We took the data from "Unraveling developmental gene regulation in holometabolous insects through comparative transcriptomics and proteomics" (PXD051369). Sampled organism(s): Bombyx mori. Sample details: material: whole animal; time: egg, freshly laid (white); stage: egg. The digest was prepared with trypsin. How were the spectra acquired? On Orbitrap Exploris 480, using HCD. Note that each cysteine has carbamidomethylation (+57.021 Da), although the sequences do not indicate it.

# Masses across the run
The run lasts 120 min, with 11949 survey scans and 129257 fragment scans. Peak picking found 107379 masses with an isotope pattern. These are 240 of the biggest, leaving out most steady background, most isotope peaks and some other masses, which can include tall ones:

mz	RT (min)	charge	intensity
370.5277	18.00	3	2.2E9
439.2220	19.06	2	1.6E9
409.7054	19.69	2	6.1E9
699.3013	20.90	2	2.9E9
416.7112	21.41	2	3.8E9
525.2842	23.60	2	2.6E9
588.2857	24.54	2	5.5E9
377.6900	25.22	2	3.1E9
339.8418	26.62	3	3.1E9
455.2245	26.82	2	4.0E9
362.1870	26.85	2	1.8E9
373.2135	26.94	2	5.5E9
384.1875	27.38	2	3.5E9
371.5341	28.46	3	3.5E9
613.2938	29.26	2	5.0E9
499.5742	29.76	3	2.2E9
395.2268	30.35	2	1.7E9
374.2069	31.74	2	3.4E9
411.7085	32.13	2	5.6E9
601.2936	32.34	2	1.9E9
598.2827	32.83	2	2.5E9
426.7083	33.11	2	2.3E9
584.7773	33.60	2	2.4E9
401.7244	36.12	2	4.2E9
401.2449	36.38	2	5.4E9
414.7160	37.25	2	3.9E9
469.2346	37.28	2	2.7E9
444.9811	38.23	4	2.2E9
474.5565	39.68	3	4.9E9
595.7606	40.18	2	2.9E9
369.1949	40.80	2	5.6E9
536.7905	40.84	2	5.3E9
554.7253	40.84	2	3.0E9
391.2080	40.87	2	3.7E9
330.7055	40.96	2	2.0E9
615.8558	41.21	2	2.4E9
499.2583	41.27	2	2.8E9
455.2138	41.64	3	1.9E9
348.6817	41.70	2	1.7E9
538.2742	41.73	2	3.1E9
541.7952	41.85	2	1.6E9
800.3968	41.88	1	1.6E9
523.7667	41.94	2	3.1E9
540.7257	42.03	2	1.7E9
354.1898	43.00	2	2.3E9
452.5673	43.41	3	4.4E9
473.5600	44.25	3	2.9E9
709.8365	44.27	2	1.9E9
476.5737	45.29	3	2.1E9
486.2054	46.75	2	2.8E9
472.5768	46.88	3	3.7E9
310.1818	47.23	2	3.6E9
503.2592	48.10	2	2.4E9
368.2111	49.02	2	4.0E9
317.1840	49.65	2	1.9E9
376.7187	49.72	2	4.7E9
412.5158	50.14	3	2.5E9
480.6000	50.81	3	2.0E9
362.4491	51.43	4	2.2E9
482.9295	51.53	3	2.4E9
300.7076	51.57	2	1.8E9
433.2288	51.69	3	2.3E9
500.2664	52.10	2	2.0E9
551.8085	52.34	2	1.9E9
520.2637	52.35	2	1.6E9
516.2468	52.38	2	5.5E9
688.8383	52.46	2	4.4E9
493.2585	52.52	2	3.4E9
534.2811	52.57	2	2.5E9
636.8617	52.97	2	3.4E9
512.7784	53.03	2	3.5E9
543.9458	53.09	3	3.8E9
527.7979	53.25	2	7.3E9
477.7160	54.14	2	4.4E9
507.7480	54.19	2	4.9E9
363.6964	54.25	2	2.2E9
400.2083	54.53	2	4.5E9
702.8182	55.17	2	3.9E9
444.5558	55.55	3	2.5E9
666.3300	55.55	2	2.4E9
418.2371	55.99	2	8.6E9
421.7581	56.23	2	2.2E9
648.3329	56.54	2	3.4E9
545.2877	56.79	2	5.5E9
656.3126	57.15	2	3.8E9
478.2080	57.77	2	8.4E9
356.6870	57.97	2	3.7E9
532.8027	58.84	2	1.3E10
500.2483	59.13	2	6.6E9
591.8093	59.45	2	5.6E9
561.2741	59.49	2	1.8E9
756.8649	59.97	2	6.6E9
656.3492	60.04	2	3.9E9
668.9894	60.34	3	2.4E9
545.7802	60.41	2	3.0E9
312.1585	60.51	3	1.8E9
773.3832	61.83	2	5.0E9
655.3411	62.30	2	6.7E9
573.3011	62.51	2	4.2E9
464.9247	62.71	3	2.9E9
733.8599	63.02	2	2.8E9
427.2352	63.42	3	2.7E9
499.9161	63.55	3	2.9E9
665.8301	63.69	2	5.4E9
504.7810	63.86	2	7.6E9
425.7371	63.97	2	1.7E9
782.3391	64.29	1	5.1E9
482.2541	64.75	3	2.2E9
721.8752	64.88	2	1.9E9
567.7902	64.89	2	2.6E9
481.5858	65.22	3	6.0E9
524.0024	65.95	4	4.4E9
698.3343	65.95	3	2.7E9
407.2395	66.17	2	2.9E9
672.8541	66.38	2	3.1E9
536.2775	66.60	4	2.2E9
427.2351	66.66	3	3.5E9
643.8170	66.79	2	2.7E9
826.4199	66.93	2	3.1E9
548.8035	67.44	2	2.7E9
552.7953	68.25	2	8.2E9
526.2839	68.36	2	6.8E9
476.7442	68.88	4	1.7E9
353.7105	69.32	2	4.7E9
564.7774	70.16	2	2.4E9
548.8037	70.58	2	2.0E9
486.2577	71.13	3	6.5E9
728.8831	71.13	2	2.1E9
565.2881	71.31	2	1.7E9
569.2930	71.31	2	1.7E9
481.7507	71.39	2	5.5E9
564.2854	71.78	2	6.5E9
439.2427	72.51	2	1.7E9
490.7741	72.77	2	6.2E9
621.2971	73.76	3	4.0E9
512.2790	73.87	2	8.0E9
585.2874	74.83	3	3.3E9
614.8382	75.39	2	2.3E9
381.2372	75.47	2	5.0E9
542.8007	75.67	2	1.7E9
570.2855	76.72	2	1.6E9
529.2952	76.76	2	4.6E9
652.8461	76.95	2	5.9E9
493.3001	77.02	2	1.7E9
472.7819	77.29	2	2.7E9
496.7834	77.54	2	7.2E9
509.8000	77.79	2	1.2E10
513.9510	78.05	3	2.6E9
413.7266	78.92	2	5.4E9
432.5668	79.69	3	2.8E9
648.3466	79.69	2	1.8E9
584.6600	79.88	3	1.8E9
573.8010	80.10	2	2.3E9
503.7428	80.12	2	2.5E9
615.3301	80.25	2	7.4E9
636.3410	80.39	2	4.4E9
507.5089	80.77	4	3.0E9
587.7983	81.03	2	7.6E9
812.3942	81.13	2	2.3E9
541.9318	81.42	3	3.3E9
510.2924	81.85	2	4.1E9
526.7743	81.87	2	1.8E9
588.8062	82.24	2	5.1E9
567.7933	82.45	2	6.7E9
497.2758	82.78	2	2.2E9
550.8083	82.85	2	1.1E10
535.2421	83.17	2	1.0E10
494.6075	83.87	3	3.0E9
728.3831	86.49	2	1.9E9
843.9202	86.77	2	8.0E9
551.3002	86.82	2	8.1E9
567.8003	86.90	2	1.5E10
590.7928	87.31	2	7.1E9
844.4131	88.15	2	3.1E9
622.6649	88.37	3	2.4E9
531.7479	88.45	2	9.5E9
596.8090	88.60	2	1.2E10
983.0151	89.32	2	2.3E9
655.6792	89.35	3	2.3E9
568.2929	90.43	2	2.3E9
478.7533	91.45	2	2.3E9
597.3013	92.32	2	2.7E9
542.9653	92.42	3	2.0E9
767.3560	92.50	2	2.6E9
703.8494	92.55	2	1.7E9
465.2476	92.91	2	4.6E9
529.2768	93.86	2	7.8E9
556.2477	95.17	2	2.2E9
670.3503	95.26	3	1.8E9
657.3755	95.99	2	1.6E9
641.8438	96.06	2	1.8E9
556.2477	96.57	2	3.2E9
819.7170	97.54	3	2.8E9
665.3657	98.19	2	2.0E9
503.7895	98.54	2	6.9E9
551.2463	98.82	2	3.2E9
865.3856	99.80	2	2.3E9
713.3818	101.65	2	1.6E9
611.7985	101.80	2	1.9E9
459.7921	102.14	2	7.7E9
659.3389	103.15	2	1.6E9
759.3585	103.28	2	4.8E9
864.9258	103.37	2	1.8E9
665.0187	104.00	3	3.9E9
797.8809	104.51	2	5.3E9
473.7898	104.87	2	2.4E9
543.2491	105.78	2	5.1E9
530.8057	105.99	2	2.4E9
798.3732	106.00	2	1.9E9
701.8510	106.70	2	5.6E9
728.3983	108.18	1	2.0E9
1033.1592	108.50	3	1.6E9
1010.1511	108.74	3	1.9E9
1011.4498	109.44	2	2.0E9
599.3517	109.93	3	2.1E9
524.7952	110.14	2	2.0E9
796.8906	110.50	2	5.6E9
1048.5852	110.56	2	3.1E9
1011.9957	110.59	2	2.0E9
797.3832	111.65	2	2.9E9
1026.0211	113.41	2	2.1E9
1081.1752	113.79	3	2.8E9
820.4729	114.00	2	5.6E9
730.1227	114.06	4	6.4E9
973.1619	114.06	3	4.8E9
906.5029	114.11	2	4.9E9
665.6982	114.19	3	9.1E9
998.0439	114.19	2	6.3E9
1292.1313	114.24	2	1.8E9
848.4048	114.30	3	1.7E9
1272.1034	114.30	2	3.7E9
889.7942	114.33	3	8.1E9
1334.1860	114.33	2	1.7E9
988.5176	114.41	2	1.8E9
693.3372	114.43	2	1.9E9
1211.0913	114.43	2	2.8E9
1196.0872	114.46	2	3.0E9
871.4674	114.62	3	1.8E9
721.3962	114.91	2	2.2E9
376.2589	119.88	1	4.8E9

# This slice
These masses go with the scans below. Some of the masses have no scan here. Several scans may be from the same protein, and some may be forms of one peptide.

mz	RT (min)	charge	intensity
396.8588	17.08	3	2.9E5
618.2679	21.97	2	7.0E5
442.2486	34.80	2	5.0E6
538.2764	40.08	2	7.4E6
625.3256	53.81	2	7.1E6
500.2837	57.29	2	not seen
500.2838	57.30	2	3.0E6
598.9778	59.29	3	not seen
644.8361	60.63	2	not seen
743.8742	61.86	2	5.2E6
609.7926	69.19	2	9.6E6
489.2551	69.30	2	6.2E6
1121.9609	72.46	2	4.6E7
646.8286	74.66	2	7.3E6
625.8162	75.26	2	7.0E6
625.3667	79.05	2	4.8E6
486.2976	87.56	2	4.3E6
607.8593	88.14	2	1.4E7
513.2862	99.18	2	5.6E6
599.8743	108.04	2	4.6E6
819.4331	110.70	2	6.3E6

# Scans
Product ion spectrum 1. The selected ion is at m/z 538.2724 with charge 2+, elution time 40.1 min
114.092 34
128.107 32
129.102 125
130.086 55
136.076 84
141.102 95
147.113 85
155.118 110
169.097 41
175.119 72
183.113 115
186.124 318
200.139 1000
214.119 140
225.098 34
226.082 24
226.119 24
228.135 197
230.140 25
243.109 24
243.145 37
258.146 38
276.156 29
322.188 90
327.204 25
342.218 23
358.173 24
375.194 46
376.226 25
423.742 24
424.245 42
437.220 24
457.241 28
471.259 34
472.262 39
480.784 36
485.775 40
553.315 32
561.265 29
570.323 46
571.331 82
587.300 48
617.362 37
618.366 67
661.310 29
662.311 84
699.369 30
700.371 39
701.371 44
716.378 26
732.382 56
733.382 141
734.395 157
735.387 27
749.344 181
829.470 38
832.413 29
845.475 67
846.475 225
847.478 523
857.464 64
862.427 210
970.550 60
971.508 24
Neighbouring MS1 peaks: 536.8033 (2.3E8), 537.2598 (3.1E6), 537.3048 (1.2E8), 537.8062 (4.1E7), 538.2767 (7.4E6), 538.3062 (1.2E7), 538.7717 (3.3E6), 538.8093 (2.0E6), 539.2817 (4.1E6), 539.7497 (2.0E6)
Labelled peaks:
175.12  y1 +R
561.27  y5
662.31  y6 +T
749.34  y7 +S
862.43  y8 +I
214.12  b2 +NV
327.20  b3 +I
358.17  y3-NH3
186.12  a2
Top hit: NVISTADAER
Est. probability: 99%
Source protein: Phosphoacetylglucosamine mutase (pgm, A0A1C9CW41)

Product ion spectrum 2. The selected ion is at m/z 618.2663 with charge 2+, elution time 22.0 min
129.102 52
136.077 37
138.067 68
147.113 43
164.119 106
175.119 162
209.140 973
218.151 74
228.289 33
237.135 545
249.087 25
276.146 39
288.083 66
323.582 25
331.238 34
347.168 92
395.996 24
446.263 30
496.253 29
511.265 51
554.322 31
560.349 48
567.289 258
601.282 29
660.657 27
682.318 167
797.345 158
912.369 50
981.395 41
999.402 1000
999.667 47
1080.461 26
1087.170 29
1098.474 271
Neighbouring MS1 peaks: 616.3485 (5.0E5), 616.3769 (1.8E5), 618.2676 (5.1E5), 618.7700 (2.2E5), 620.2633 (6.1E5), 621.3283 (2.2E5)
Labelled peaks:
175.12  y1 +R
496.25  y4 +GTY
567.29  y5 +A
682.32  y6 +D
797.35  y7 +D
912.37  y8 +D
999.40  y9 +S
1098.47  y10 +V
237.14  b2 +HV
981.40  y9-H2O
1080.46  y10-H2O
209.14  a2
136.08  immonium Y
Top hit: HVSDDDAGTYR
Est. probability: 99%
Source protein: Ig-like domain-containing protein (A0A8R2LZ63)

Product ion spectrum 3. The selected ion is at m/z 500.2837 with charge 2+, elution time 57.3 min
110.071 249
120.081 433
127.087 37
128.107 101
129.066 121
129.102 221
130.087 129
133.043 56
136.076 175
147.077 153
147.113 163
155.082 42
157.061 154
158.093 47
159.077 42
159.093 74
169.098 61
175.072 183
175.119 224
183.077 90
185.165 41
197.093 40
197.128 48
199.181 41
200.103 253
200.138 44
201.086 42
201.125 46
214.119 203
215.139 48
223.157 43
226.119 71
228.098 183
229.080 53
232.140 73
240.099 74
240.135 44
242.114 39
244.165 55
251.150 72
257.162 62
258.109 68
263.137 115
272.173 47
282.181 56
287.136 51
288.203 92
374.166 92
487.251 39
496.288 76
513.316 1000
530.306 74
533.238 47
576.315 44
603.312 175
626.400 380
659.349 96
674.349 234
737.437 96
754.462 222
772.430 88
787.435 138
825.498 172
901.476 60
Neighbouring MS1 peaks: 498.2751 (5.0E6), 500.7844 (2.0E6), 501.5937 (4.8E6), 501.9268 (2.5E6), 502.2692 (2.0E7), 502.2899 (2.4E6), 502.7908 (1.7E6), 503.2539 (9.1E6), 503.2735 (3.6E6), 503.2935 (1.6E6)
Labelled peaks:
175.12  y1 +R
288.20  y2 +L
513.32  y4 +PQ
257.16  y4++
626.40  y5 +L
754.46  y6 +Q
825.50  y7 +A
175.07  b2 +SS
374.17  b4 +AQ
487.25  b5 +L
158.09  y1-NH3
496.29  y4-NH3
737.44  y6-NH3
157.06  b2-H2O
228.10  b3-H2O
147.08  a2
159.08  internal SA
200.10  internal AQ
226.12  internal PQ
287.14  internal SAQ
Top hit: SSAQLPQLR
Est. probability: 99%
Source protein: Tudor domain-containing protein 7 (A0A8R2C856)

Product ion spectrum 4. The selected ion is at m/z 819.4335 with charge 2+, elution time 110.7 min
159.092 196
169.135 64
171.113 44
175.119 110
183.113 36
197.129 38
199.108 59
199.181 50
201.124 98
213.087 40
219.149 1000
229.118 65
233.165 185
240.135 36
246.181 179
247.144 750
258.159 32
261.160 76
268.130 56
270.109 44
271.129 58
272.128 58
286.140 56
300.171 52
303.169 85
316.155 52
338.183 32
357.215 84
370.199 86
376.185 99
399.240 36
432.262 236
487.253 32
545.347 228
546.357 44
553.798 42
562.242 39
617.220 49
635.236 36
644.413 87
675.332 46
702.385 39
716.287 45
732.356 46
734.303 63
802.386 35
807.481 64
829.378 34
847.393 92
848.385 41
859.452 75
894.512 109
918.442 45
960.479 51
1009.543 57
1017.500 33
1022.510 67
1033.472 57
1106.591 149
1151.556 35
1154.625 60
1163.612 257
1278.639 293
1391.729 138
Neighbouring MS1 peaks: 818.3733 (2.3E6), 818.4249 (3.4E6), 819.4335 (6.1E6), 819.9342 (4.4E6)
Labelled peaks:
246.18  y2 +VK
432.26  y3 +W
545.35  y4 +L
644.41  y5 +V
807.48  y6 +Y
894.51  y7 +S
1009.54  y8 +D
1106.59  y9 +P
553.80  y9++
1163.61  y10 +G
1278.64  y11 +D
1391.73  y12 +L
247.14  b2 +VF
219.15  a2
201.12  internal LD-CO
213.09  internal PD
229.12  internal LD
233.17  internal FL-CO
261.16  internal FL
270.11  internal DGP
286.14  internal LDG
300.17  internal LW
376.19  internal FLD
399.24  internal VLW
675.33  internal PDSYVL
159.09  immonium W
Top hit: VFLDGPDSYVLWVK
Est. probability: 99%
Source protein: Ig-like domain-containing protein (A0A8R2LZ63)

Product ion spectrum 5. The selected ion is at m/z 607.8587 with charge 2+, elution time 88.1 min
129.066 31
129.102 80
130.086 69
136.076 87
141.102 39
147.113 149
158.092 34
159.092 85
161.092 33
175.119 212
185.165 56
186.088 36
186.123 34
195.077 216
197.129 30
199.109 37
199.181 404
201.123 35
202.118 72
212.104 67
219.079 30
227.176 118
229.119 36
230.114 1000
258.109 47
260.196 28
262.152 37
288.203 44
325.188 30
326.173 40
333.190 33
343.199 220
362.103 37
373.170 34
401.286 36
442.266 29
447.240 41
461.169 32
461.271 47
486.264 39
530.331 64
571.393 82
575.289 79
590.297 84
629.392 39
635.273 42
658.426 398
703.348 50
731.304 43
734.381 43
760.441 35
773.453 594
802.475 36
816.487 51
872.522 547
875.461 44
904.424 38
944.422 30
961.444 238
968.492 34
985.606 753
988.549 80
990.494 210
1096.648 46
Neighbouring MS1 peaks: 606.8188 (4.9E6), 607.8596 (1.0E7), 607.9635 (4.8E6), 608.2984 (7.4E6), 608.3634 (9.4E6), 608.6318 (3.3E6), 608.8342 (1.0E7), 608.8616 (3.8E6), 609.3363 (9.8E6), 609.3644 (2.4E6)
Labelled peaks:
175.12  y1 +R
288.20  y2 +L
401.29  y3 +I
571.39  y5 +GL
658.43  y6 +S
773.45  y7 +D
872.52  y8 +V
985.61  y9 +L
230.11  b2 +TQ
343.20  b3 +L
442.27  b4 +V
158.09  y1-NH3
212.10  b2-H2O
325.19  b3-H2O
326.17  b3-NH3
202.12  a2
199.18  internal LI-CO
227.18  internal LI
373.17  internal DSGL
Top hit: TQLVDSGLILR
Est. probability: 99%
Source protein: Tudor domain-containing protein 7 (A0A8R2C856)
Another precursor seems to contribute: TSSMLDLIGGGSQQNASR/3 at m/z 607.96, with y2 262.15, y3 333.19, y5 575.29, b6 635.27, y6 703.35, y9 904.42, y10 961.44

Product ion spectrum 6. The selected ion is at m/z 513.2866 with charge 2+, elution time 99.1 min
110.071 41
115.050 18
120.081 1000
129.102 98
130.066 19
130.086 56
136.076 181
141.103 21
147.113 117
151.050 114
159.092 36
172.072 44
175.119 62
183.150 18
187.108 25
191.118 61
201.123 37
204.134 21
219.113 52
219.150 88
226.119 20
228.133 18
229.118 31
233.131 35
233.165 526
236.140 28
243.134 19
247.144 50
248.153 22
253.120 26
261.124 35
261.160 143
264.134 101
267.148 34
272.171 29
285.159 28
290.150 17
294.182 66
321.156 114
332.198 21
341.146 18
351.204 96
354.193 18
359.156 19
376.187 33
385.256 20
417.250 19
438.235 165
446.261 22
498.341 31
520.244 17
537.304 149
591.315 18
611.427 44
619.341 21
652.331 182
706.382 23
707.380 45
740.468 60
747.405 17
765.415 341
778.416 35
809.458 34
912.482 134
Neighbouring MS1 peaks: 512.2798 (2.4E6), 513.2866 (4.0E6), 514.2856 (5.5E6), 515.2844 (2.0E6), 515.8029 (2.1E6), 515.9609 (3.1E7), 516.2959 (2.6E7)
Labelled peaks:
147.11  y1 +K
294.18  y2 +F
351.20  y3 +G
438.24  y4 +S
537.30  y5 +V
652.33  y6 +D
765.42  y7 +L
912.48  y8 +F
261.16  b2 +LF
129.10  y1-H2O
130.09  y1-NH3
747.41  y7-H2O
233.17  a2
187.11  internal VS
201.12  internal LD-CO
229.12  internal LD
359.16  internal DVSG
376.19  internal FLD
120.08  immonium F
Top hit: LFLDVSGFK
Est. probability: 99%
Source protein: Tudor domain-containing protein 7 (A0A8R2C856)

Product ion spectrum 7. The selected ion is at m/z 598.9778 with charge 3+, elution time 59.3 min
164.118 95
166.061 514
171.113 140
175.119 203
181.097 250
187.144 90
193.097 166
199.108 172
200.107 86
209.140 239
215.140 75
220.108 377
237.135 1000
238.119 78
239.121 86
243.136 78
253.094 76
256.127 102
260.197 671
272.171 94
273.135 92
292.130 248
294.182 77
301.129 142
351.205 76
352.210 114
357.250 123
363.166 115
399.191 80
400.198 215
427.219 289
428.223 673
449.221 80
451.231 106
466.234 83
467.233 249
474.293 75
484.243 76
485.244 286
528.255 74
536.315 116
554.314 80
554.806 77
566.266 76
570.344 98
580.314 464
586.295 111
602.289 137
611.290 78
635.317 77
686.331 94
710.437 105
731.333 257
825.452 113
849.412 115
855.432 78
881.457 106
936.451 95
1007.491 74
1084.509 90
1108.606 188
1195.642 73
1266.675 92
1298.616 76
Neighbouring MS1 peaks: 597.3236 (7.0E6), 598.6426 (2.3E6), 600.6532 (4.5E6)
Labelled peaks:
260.20  y2 +LK
474.29  y4 +VD
825.45  y7 +DHV
1108.61  y10 +PSV
554.81  y10++
1195.64  y11 +S
1266.68  y12 +A
237.14  b2 +VH
400.20  b3 +Y
528.26  b4 +Q
686.33  b6 +AS
485.24  b9++ +PSV
1084.51  b10 +D
611.29  b11++ +H
602.29  b11-H2O++
209.14  a2
363.17  internal YQA
399.19  internal PSVD
451.23  internal VDHV
635.32  internal PSVDHV
Top hit: VHYQASPSVDHVVDLK selected as M+1
Est. probability: 99%
Source protein: Ig-like domain-containing protein (A0A8R2LZ63)

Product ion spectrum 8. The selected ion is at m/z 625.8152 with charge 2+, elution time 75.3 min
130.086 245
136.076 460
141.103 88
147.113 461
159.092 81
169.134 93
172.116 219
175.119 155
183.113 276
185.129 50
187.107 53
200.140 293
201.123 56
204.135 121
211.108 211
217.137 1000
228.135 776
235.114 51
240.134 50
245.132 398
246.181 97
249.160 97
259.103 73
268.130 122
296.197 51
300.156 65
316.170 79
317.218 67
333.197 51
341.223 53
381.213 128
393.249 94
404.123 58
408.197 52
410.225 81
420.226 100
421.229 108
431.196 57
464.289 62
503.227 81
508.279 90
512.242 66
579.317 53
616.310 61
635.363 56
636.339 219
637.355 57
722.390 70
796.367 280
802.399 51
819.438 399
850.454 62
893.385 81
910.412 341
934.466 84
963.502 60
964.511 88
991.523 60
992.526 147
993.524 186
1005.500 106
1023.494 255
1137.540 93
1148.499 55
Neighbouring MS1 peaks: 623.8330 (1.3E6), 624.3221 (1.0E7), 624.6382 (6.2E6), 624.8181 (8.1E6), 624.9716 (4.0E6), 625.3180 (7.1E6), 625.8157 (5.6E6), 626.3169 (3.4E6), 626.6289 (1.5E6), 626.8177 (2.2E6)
Labelled peaks:
147.11  y1 +K
246.18  y2 +V
393.25  y3 +F
508.28  y4 +D
579.32  y5 +A
636.34  y6 +G
796.37  y7 +C
910.41  y8 +N
1023.49  y9 +L
1137.54  y10 +N
228.14  b2 +LN
341.22  b3 +L
130.09  y1-NH3
893.39  y8-NH3
211.11  b2-NH3
200.14  a2
404.12  internal CGAD
Top hit: LNLNCGADFVK
Est. probability: 99%
Source protein: Phosphoacetylglucosamine mutase (pgm, A0A1C9CW41)

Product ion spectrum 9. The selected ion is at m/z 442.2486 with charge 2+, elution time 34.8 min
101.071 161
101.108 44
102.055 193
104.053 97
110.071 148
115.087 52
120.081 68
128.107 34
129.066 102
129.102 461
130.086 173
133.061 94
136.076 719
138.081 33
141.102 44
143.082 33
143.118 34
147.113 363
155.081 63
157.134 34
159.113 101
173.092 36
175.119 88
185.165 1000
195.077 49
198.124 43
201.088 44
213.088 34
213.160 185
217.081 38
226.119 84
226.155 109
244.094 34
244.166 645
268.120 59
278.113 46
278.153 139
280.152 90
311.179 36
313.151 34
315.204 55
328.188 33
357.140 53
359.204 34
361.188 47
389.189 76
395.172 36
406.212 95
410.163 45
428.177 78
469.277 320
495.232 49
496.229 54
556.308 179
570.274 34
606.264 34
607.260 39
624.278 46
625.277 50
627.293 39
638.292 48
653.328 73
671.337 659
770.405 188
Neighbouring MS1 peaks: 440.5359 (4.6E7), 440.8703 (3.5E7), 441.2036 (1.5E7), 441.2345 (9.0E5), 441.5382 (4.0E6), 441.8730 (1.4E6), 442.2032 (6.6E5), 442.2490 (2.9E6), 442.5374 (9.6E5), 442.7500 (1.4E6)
Labelled peaks:
147.11  y1 +K
244.17  y2 +P
315.20  y3 +A
469.28  y5 +PG
556.31  y6 +S
671.34  y7 +D
770.41  y8 +V
213.16  b2 +LV
328.19  b3 +D
129.10  y1-H2O
130.09  y1-NH3
226.16  y2-H2O
653.33  y7-H2O
185.17  a2
101.07  internal GA-CO
129.07  internal GA
155.08  internal PG
226.12  internal PGA
313.15  internal SPGA
357.14  internal DSPG
101.11  immonium K
Top hit: LVDSPGAPK
Est. probability: 99%
Source protein: Ig-like domain-containing protein (A0A8R2LZ63)

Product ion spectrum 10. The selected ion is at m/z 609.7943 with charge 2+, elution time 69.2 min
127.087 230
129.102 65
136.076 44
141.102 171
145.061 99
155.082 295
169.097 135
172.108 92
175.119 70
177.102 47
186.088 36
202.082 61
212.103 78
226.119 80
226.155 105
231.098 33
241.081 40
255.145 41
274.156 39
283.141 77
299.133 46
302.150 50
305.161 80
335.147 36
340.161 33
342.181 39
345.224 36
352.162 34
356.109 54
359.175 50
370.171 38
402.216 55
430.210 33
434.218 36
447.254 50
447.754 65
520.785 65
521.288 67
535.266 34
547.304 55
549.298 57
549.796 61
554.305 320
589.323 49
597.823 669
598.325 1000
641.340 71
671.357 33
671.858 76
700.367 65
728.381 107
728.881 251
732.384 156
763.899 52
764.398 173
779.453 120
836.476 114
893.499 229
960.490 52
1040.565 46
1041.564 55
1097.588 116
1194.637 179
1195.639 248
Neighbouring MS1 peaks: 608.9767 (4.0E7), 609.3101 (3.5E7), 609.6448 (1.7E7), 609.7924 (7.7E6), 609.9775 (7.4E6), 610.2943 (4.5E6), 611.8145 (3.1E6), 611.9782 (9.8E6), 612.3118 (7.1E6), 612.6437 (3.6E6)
Labelled peaks:
175.12  y1 +R
335.15  y2 +C
434.22  y3 +V
547.30  y4 +L
732.38  y6 +GQ
960.49  y8 +DL
241.08  b2-H2O
356.11  b3-H2O
231.10  a2
Top hit: EEDLGQLVCR
Est. probability: 90%
Source protein: Ig-like domain-containing protein (A0A8R2LZ63)
Another precursor seems to contribute: SGGPAGGFPGFGGPKPGAGPR/3 at m/z 608.98, with b2 145.06, b3 202.08, b4 299.13, b5 370.17, y6 554.31, y8 779.45, y9 836.48, y10 893.50, y11 1040.57, y12 1097.59, y13 1194.64

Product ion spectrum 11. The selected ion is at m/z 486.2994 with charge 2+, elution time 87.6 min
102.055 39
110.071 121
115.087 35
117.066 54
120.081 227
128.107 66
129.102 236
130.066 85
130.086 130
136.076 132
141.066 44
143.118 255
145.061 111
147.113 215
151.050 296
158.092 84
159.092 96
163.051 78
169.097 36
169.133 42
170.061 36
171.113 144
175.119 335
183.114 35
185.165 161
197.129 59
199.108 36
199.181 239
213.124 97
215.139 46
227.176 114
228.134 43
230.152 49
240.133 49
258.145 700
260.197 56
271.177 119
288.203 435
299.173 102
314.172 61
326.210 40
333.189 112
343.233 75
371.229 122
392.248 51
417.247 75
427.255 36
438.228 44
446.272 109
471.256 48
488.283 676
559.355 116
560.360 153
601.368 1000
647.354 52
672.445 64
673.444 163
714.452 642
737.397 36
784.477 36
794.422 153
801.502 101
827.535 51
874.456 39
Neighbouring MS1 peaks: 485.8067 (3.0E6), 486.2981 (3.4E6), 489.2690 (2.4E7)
Labelled peaks:
175.12  y1 +R
288.20  y2 +I
417.25  y3 +E
488.28  y4 +A
601.37  y5 +I
714.45  y6 +L
827.54  y7 +L
145.06  b2 +SG
258.15  b3 +L
371.23  b4 +L
158.09  y1-NH3
271.18  y2-NH3
471.26  y4-NH3
240.13  b3-H2O
117.07  a2
230.15  a3
343.23  a4
199.18  internal LL-CO
227.18  internal LL
314.17  internal IAE
427.26  internal LIAE
102.06  immonium E
Top hit: SGLLIAEIR
Est. probability: 99%
Source protein: Ig-like domain-containing protein (A0A8R2LZ63)
Another precursor seems to contribute: GLQLILGTR/2 at m/z 485.81, with b2 171.11, b3 299.17, y3 333.19, y4 446.27, y5 559.36, y6 672.45

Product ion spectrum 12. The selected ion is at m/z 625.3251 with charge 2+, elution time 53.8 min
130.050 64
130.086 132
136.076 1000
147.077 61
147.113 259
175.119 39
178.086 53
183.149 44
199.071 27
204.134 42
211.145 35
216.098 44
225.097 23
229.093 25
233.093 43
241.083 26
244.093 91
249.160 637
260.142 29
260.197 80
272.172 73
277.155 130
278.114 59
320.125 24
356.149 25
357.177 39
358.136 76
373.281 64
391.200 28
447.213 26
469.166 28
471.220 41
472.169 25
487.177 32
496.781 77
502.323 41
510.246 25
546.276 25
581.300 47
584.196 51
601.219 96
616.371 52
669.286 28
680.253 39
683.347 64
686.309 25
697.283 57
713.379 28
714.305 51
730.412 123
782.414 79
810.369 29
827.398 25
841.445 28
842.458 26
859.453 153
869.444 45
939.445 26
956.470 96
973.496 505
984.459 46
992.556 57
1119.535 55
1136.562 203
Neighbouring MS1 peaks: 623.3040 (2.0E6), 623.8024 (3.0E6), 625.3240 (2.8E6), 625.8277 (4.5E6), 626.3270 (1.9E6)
Labelled peaks:
147.11  y1 +K
260.20  y2 +I
373.28  y3 +L
502.32  y4 +E
616.37  y5 +N
730.41  y6 +N
859.45  y7 +E
973.50  y8 +N
1136.56  y9 +Y
277.16  b2 +IY
391.20  b3 +N
130.09  y1-NH3
713.38  y6-NH3
841.45  y7-H2O
956.47  y8-NH3
1119.54  y9-NH3
249.16  a2
216.10  internal NE-CO
229.09  internal NN
244.09  internal NE
278.11  internal YN
357.18  internal NEL
358.14  internal NEN
471.22  internal NNEL
487.18  internal ENNE
136.08  immonium Y
Top hit: IYNENNELIK
Est. probability: 99%
Source protein: Ig-like domain-containing protein (A0A8R2LZ63)

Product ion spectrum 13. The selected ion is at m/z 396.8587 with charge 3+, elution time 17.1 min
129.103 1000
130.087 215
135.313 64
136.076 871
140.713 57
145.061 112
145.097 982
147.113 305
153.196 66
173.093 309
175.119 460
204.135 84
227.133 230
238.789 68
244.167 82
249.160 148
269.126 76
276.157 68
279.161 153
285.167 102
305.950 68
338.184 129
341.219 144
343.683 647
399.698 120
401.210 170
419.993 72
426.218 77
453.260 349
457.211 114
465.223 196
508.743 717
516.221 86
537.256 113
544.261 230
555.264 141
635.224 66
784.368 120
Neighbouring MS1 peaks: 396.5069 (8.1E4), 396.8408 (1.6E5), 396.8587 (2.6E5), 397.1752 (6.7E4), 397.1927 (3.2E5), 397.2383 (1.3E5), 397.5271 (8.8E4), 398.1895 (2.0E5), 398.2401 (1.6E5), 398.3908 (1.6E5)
Labelled peaks:
175.12  y1 +R
279.16  y4++ +RPE
343.68  y5++ +E
465.22  y8++ +GAD
508.74  y9++ +S
544.26  y10++ +A
173.09  b2 +TA
145.10  a2
145.06  internal SG
Top hit: TASGADERPER
Est. probability: 98%
Source protein: Tudor domain-containing protein 7 (A0A8R2C856)

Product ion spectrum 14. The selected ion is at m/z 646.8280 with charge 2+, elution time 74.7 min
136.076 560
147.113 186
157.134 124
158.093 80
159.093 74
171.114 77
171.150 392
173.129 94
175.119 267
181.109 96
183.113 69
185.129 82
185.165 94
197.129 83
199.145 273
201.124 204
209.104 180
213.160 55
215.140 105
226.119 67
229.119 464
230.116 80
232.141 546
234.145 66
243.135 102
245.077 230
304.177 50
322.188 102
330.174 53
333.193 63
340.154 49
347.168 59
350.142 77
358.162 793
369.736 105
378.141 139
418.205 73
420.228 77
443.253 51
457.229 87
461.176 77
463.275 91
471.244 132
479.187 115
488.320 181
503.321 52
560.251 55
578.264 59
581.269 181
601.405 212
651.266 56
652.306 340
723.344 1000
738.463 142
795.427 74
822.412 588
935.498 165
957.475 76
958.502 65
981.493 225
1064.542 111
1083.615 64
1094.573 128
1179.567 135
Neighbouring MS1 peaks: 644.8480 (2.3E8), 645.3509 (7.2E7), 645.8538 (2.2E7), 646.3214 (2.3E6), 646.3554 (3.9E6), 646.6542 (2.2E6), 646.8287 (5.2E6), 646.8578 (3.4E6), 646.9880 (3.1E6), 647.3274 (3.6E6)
Labelled peaks:
175.12  y1 +R
232.14  y2 +G
347.17  y3 +D
418.21  y4 +A
581.27  y5 +Y
652.31  y6 +A
723.34  y7 +A
822.41  y8 +V
935.50  y9 +L
1064.54  y10 +E
1179.57  y11 +D
229.12  b2 +ID
358.16  b3 +E
471.24  b4 +L
158.09  y1-NH3
340.15  b3-H2O
201.12  a2
443.25  a4
171.11  internal VA
185.17  internal LV-CO
213.16  internal LV
215.14  internal EL-CO
243.14  internal EL
245.08  internal DE
457.23  internal DELV
136.08  immonium Y
Top hit: IDELVAAYADGR
Est. probability: 99%
Source protein: Phosphoacetylglucosamine mutase (pgm, A0A1C9CW41)

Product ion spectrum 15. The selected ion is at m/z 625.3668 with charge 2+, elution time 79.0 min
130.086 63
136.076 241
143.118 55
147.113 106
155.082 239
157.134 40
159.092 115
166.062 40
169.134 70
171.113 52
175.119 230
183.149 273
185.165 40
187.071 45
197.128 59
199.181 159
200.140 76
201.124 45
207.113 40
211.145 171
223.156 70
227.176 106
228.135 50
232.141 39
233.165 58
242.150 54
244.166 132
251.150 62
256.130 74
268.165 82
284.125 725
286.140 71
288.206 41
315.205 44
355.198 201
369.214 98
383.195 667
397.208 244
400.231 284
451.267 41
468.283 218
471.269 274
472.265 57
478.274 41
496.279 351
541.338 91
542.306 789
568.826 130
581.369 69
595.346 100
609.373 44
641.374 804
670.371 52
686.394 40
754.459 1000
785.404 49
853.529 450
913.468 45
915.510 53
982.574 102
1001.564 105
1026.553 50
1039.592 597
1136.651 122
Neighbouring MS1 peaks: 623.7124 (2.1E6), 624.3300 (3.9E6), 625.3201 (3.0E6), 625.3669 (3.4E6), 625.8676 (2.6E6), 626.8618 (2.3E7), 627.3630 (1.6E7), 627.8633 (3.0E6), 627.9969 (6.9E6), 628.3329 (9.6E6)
Labelled peaks:
175.12  y1 +R
400.23  y4 +PGA
471.27  y5 +A
542.31  y6 +A
641.37  y7 +V
754.46  y8 +L
853.53  y9 +V
982.57  y10 +E
1039.59  y11 +G
1136.65  y12 +P
568.83  y12++
211.15  b2 +LP
268.17  b3 +G
397.21  b4 +E
496.28  b5 +V
183.15  a2
369.21  a4
468.28  a5
143.12  internal VA-CO
155.08  internal PG
171.11  internal VA
187.07  internal GE
242.15  internal VAA
284.13  internal PGE
286.14  internal GEV
383.20  internal PGEV
595.35  internal PGEVLV
Top hit: LPGEVLVAAPGAR
Est. probability: 99%
Source protein: Tudor domain-containing protein 7 (A0A8R2C856)

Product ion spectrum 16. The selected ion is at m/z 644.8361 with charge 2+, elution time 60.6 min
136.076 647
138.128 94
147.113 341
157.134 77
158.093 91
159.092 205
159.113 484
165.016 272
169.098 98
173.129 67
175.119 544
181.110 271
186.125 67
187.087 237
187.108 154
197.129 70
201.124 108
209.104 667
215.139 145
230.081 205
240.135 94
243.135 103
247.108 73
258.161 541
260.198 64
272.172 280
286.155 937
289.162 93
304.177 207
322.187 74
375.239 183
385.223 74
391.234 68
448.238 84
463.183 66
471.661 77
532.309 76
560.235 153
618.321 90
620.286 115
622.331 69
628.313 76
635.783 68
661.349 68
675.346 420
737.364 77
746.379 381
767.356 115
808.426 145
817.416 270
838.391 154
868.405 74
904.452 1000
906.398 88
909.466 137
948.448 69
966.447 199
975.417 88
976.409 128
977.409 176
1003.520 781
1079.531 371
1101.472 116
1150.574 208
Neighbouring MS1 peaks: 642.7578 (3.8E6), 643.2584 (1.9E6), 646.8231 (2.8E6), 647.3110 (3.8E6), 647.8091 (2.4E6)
Labelled peaks:
175.12  y1 +R
375.24  y3 +TV
618.32  y6 +GAD
675.35  y7 +G
746.38  y8 +A
817.42  y9 +A
904.45  y10 +S
1003.52  y11 +V
286.16  b2 +VW
385.22  b3 +V
158.09  y1-NH3
258.16  a2
159.11  internal VS-CO
169.10  internal VS-H2O
173.13  internal TV-CO
187.11  internal VS
201.12  internal TV
159.09  immonium W
Top hit: VWVSAAGGADTVR
Est. probability: 99%
Source protein: Tudor domain-containing protein 7 (A0A8R2C856)

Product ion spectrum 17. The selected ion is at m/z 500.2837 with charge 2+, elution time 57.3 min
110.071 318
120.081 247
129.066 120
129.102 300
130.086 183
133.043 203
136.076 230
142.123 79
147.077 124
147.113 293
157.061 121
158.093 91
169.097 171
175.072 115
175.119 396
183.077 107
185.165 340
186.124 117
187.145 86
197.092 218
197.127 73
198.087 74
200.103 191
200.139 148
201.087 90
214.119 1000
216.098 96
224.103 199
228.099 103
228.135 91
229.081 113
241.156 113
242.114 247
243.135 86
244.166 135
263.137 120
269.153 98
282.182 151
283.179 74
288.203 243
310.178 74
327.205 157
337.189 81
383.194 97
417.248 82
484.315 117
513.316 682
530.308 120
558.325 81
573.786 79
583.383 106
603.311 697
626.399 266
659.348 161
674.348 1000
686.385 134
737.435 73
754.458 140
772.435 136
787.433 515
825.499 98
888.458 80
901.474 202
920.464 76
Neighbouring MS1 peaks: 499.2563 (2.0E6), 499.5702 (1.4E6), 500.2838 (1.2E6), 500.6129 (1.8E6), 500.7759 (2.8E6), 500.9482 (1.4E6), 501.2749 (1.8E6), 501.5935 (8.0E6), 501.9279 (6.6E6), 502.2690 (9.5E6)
Same precursor as scan 3 and at about the same time. Shared peaks include scan 3's b2, y1, y2, y4, y5, y6 and y7.
Labelled peaks:
175.12  y1 +R
288.20  y2 +L
513.32  y4 +PQ
626.40  y5 +L
754.46  y6 +Q
825.50  y7 +A
175.07  b2 +SS
158.09  y1-NH3
737.44  y6-NH3
157.06  b2-H2O
228.10  b3-H2O
147.08  a2
Top hit: SSAQLPQLR
Est. probability: 99%
Source protein: Tudor domain-containing protein 7 (A0A8R2C856)

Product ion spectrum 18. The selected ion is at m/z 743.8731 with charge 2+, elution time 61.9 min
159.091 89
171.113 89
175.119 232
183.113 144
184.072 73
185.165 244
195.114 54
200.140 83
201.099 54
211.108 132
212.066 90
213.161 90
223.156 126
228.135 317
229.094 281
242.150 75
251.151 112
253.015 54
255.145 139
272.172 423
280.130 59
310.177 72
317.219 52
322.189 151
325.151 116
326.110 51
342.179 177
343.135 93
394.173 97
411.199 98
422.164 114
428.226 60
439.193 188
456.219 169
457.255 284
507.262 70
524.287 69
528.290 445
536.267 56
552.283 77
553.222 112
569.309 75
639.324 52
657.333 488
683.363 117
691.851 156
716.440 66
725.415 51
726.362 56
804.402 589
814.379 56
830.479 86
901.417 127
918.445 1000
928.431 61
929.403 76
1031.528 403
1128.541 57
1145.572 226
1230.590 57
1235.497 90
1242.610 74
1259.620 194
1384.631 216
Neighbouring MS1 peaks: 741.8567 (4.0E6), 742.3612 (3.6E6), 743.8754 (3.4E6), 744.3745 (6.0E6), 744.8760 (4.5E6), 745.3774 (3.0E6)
Labelled peaks:
175.12  y1 +R
272.17  y2 +P
457.26  y4 +GQ
528.29  y5 +A
657.33  y6 +E
804.40  y7 +F
918.45  y8 +N
1031.53  y9 +L
1145.57  y10 +N
1259.62  y11 +N
228.14  b2 +LN
342.18  b3 +N
456.22  b4 +N
569.31  b5 +L
255.15  y2-NH3
639.32  y6-H2O
901.42  y8-NH3
507.26  y9-H2O++
1128.54  y10-NH3
211.11  b2-NH3
325.15  b3-NH3
439.19  b4-NH3
552.28  b5-NH3
200.14  a2
428.23  a4
201.10  internal NN-CO
229.09  internal NN
343.14  internal NNN
Top hit: LNNNLNFEAGQPR
Est. probability: 99%
Source protein: Ig-like domain-containing protein (A0A8R2LZ63)

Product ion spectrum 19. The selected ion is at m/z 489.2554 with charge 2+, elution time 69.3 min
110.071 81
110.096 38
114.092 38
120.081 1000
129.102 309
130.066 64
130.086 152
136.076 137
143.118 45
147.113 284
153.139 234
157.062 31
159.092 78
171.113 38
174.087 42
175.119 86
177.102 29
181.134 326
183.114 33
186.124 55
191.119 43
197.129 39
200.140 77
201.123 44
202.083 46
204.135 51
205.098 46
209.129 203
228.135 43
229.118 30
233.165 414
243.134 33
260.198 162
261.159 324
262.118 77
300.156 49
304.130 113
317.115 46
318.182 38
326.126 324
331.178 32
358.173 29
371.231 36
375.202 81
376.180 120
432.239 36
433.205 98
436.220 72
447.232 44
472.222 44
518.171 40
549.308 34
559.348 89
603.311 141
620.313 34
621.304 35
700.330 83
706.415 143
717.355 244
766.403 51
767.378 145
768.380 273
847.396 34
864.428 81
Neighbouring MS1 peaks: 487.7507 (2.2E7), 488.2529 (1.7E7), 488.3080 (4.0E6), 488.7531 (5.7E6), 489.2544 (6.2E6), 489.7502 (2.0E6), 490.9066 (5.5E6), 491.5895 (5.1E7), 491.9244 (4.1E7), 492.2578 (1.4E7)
Labelled peaks:
147.11  y1 +K
204.14  y2 +G
376.18  y4 +N(+0.98)G
433.21  y5 +G
603.31  y7 +LG
864.43  y9 +FN
261.16  b2 +LF
375.20  b3 +N
717.36  b7
129.10  y1-H2O
130.09  y1-NH3
186.12  y2-H2O
847.40  y9-NH3
358.17  b3-NH3
700.33  b7-NH3
233.17  a2
143.12  internal LG-CO
171.11  internal LG
200.14  internal NL-CO
228.14  internal NL
262.12  internal FN
120.08  immonium F
Top hit: LFNLGGN(+0.98)GGK
Est. probability: 90%
Source protein: Phosphoacetylglucosamine mutase (pgm, A0A1C9CW41)

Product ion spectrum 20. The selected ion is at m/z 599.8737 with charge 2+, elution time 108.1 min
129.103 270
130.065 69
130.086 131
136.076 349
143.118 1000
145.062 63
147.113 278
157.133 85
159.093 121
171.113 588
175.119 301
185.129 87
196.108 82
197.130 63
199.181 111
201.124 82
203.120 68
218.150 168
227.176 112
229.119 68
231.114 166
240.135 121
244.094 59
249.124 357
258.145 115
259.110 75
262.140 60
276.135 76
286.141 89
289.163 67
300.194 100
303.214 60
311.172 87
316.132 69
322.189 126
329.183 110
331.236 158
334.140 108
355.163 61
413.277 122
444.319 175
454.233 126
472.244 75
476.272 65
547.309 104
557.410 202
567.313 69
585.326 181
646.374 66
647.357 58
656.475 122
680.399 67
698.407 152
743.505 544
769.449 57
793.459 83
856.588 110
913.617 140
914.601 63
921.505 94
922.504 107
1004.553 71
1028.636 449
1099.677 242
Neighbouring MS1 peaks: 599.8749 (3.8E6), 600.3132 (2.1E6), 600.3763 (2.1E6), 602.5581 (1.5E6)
Labelled peaks:
147.11  y1 +K
218.15  y2 +A
331.24  y3 +L
444.32  y4 +L
557.41  y5 +L
656.48  y6 +V
743.51  y7 +S
856.59  y8 +L
913.62  y9 +G
1028.64  y10 +N(+0.98)
1099.68  y11 +A
171.11  b2 +VA
286.14  b3 +N(+0.98)
129.10  y1-H2O
130.09  y1-NH3
201.12  y2-NH3
143.12  a2
258.15  a3
157.13  internal LA-CO
185.13  internal LA
199.18  internal LL-CO
227.18  internal LL
244.09  internal AN(+0.98)G
300.19  internal LSV
413.28  internal LSVL
Top hit: VAN(+0.98)GLSVLLLAK
Est. probability: 99%
Source protein: Tudor domain-containing protein 7 (A0A8R2C856)

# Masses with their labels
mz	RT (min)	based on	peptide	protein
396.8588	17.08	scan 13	TASGADERPER	Tudor domain-containing protein 7 (A0A8R2C856)
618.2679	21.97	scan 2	HVSDDDAGTYR	Ig-like domain-containing protein (A0A8R2LZ63)
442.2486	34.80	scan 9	LVDSPGAPK	Ig-like domain-containing protein (A0A8R2LZ63)
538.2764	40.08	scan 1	NVISTADAER	pgm
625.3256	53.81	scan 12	IYNENNELIK	Ig-like domain-containing protein (A0A8R2LZ63)
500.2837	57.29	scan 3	SSAQLPQLR	Tudor domain-containing protein 7 (A0A8R2C856)
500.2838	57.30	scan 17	SSAQLPQLR	Tudor domain-containing protein 7 (A0A8R2C856)
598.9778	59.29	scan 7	VHYQASPSVDHVVDLK selected as M+1	Ig-like domain-containing protein (A0A8R2LZ63)
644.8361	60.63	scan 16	VWVSAAGGADTVR	Tudor domain-containing protein 7 (A0A8R2C856)
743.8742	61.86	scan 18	LNNNLNFEAGQPR	Ig-like domain-containing protein (A0A8R2LZ63)
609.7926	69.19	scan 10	EEDLGQLVCR	Ig-like domain-containing protein (A0A8R2LZ63)
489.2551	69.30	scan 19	LFNLGGN(+0.98)GGK	pgm
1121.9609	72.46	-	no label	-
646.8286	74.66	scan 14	IDELVAAYADGR	pgm
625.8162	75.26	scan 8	LNLNCGADFVK	pgm
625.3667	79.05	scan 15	LPGEVLVAAPGAR	Tudor domain-containing protein 7 (A0A8R2C856)
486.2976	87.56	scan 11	SGLLIAEIR	Ig-like domain-containing protein (A0A8R2LZ63)
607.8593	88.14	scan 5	TQLVDSGLILR	Tudor domain-containing protein 7 (A0A8R2C856)
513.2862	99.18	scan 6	LFLDVSGFK	Tudor domain-containing protein 7 (A0A8R2C856)
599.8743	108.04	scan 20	VAN(+0.98)GLSVLLLAK	Tudor domain-containing protein 7 (A0A8R2C856)
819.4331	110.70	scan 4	VFLDGPDSYVLWVK	Ig-like domain-containing protein (A0A8R2LZ63)

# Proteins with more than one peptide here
- Scans 1, 8, 14 and 19: 4 peptides of Phosphoacetylglucosamine mutase (pgm, A0A1C9CW41). These scans cover residues 240-260, 466-475 and 487-498 of its 548 residues.
- Scans 2, 4, 7, 9, 10, 11, 12 and 18: 8 peptides of Ig-like domain-containing protein (A0A8R2LZ63). These scans cover residues 42-55, 99-109, 112-146, 191-199, 244-256 and 404-413 of its 650 residues.
- Scans 3, 5, 6, 13, 15, 16, 17 and 20: 7 peptides of Tudor domain-containing protein 7 (A0A8R2C856). These scans cover residues 52-60, 187-195, 414-425, 591-603, 660-672, 728-738 and 861-871 of its 1080 residues.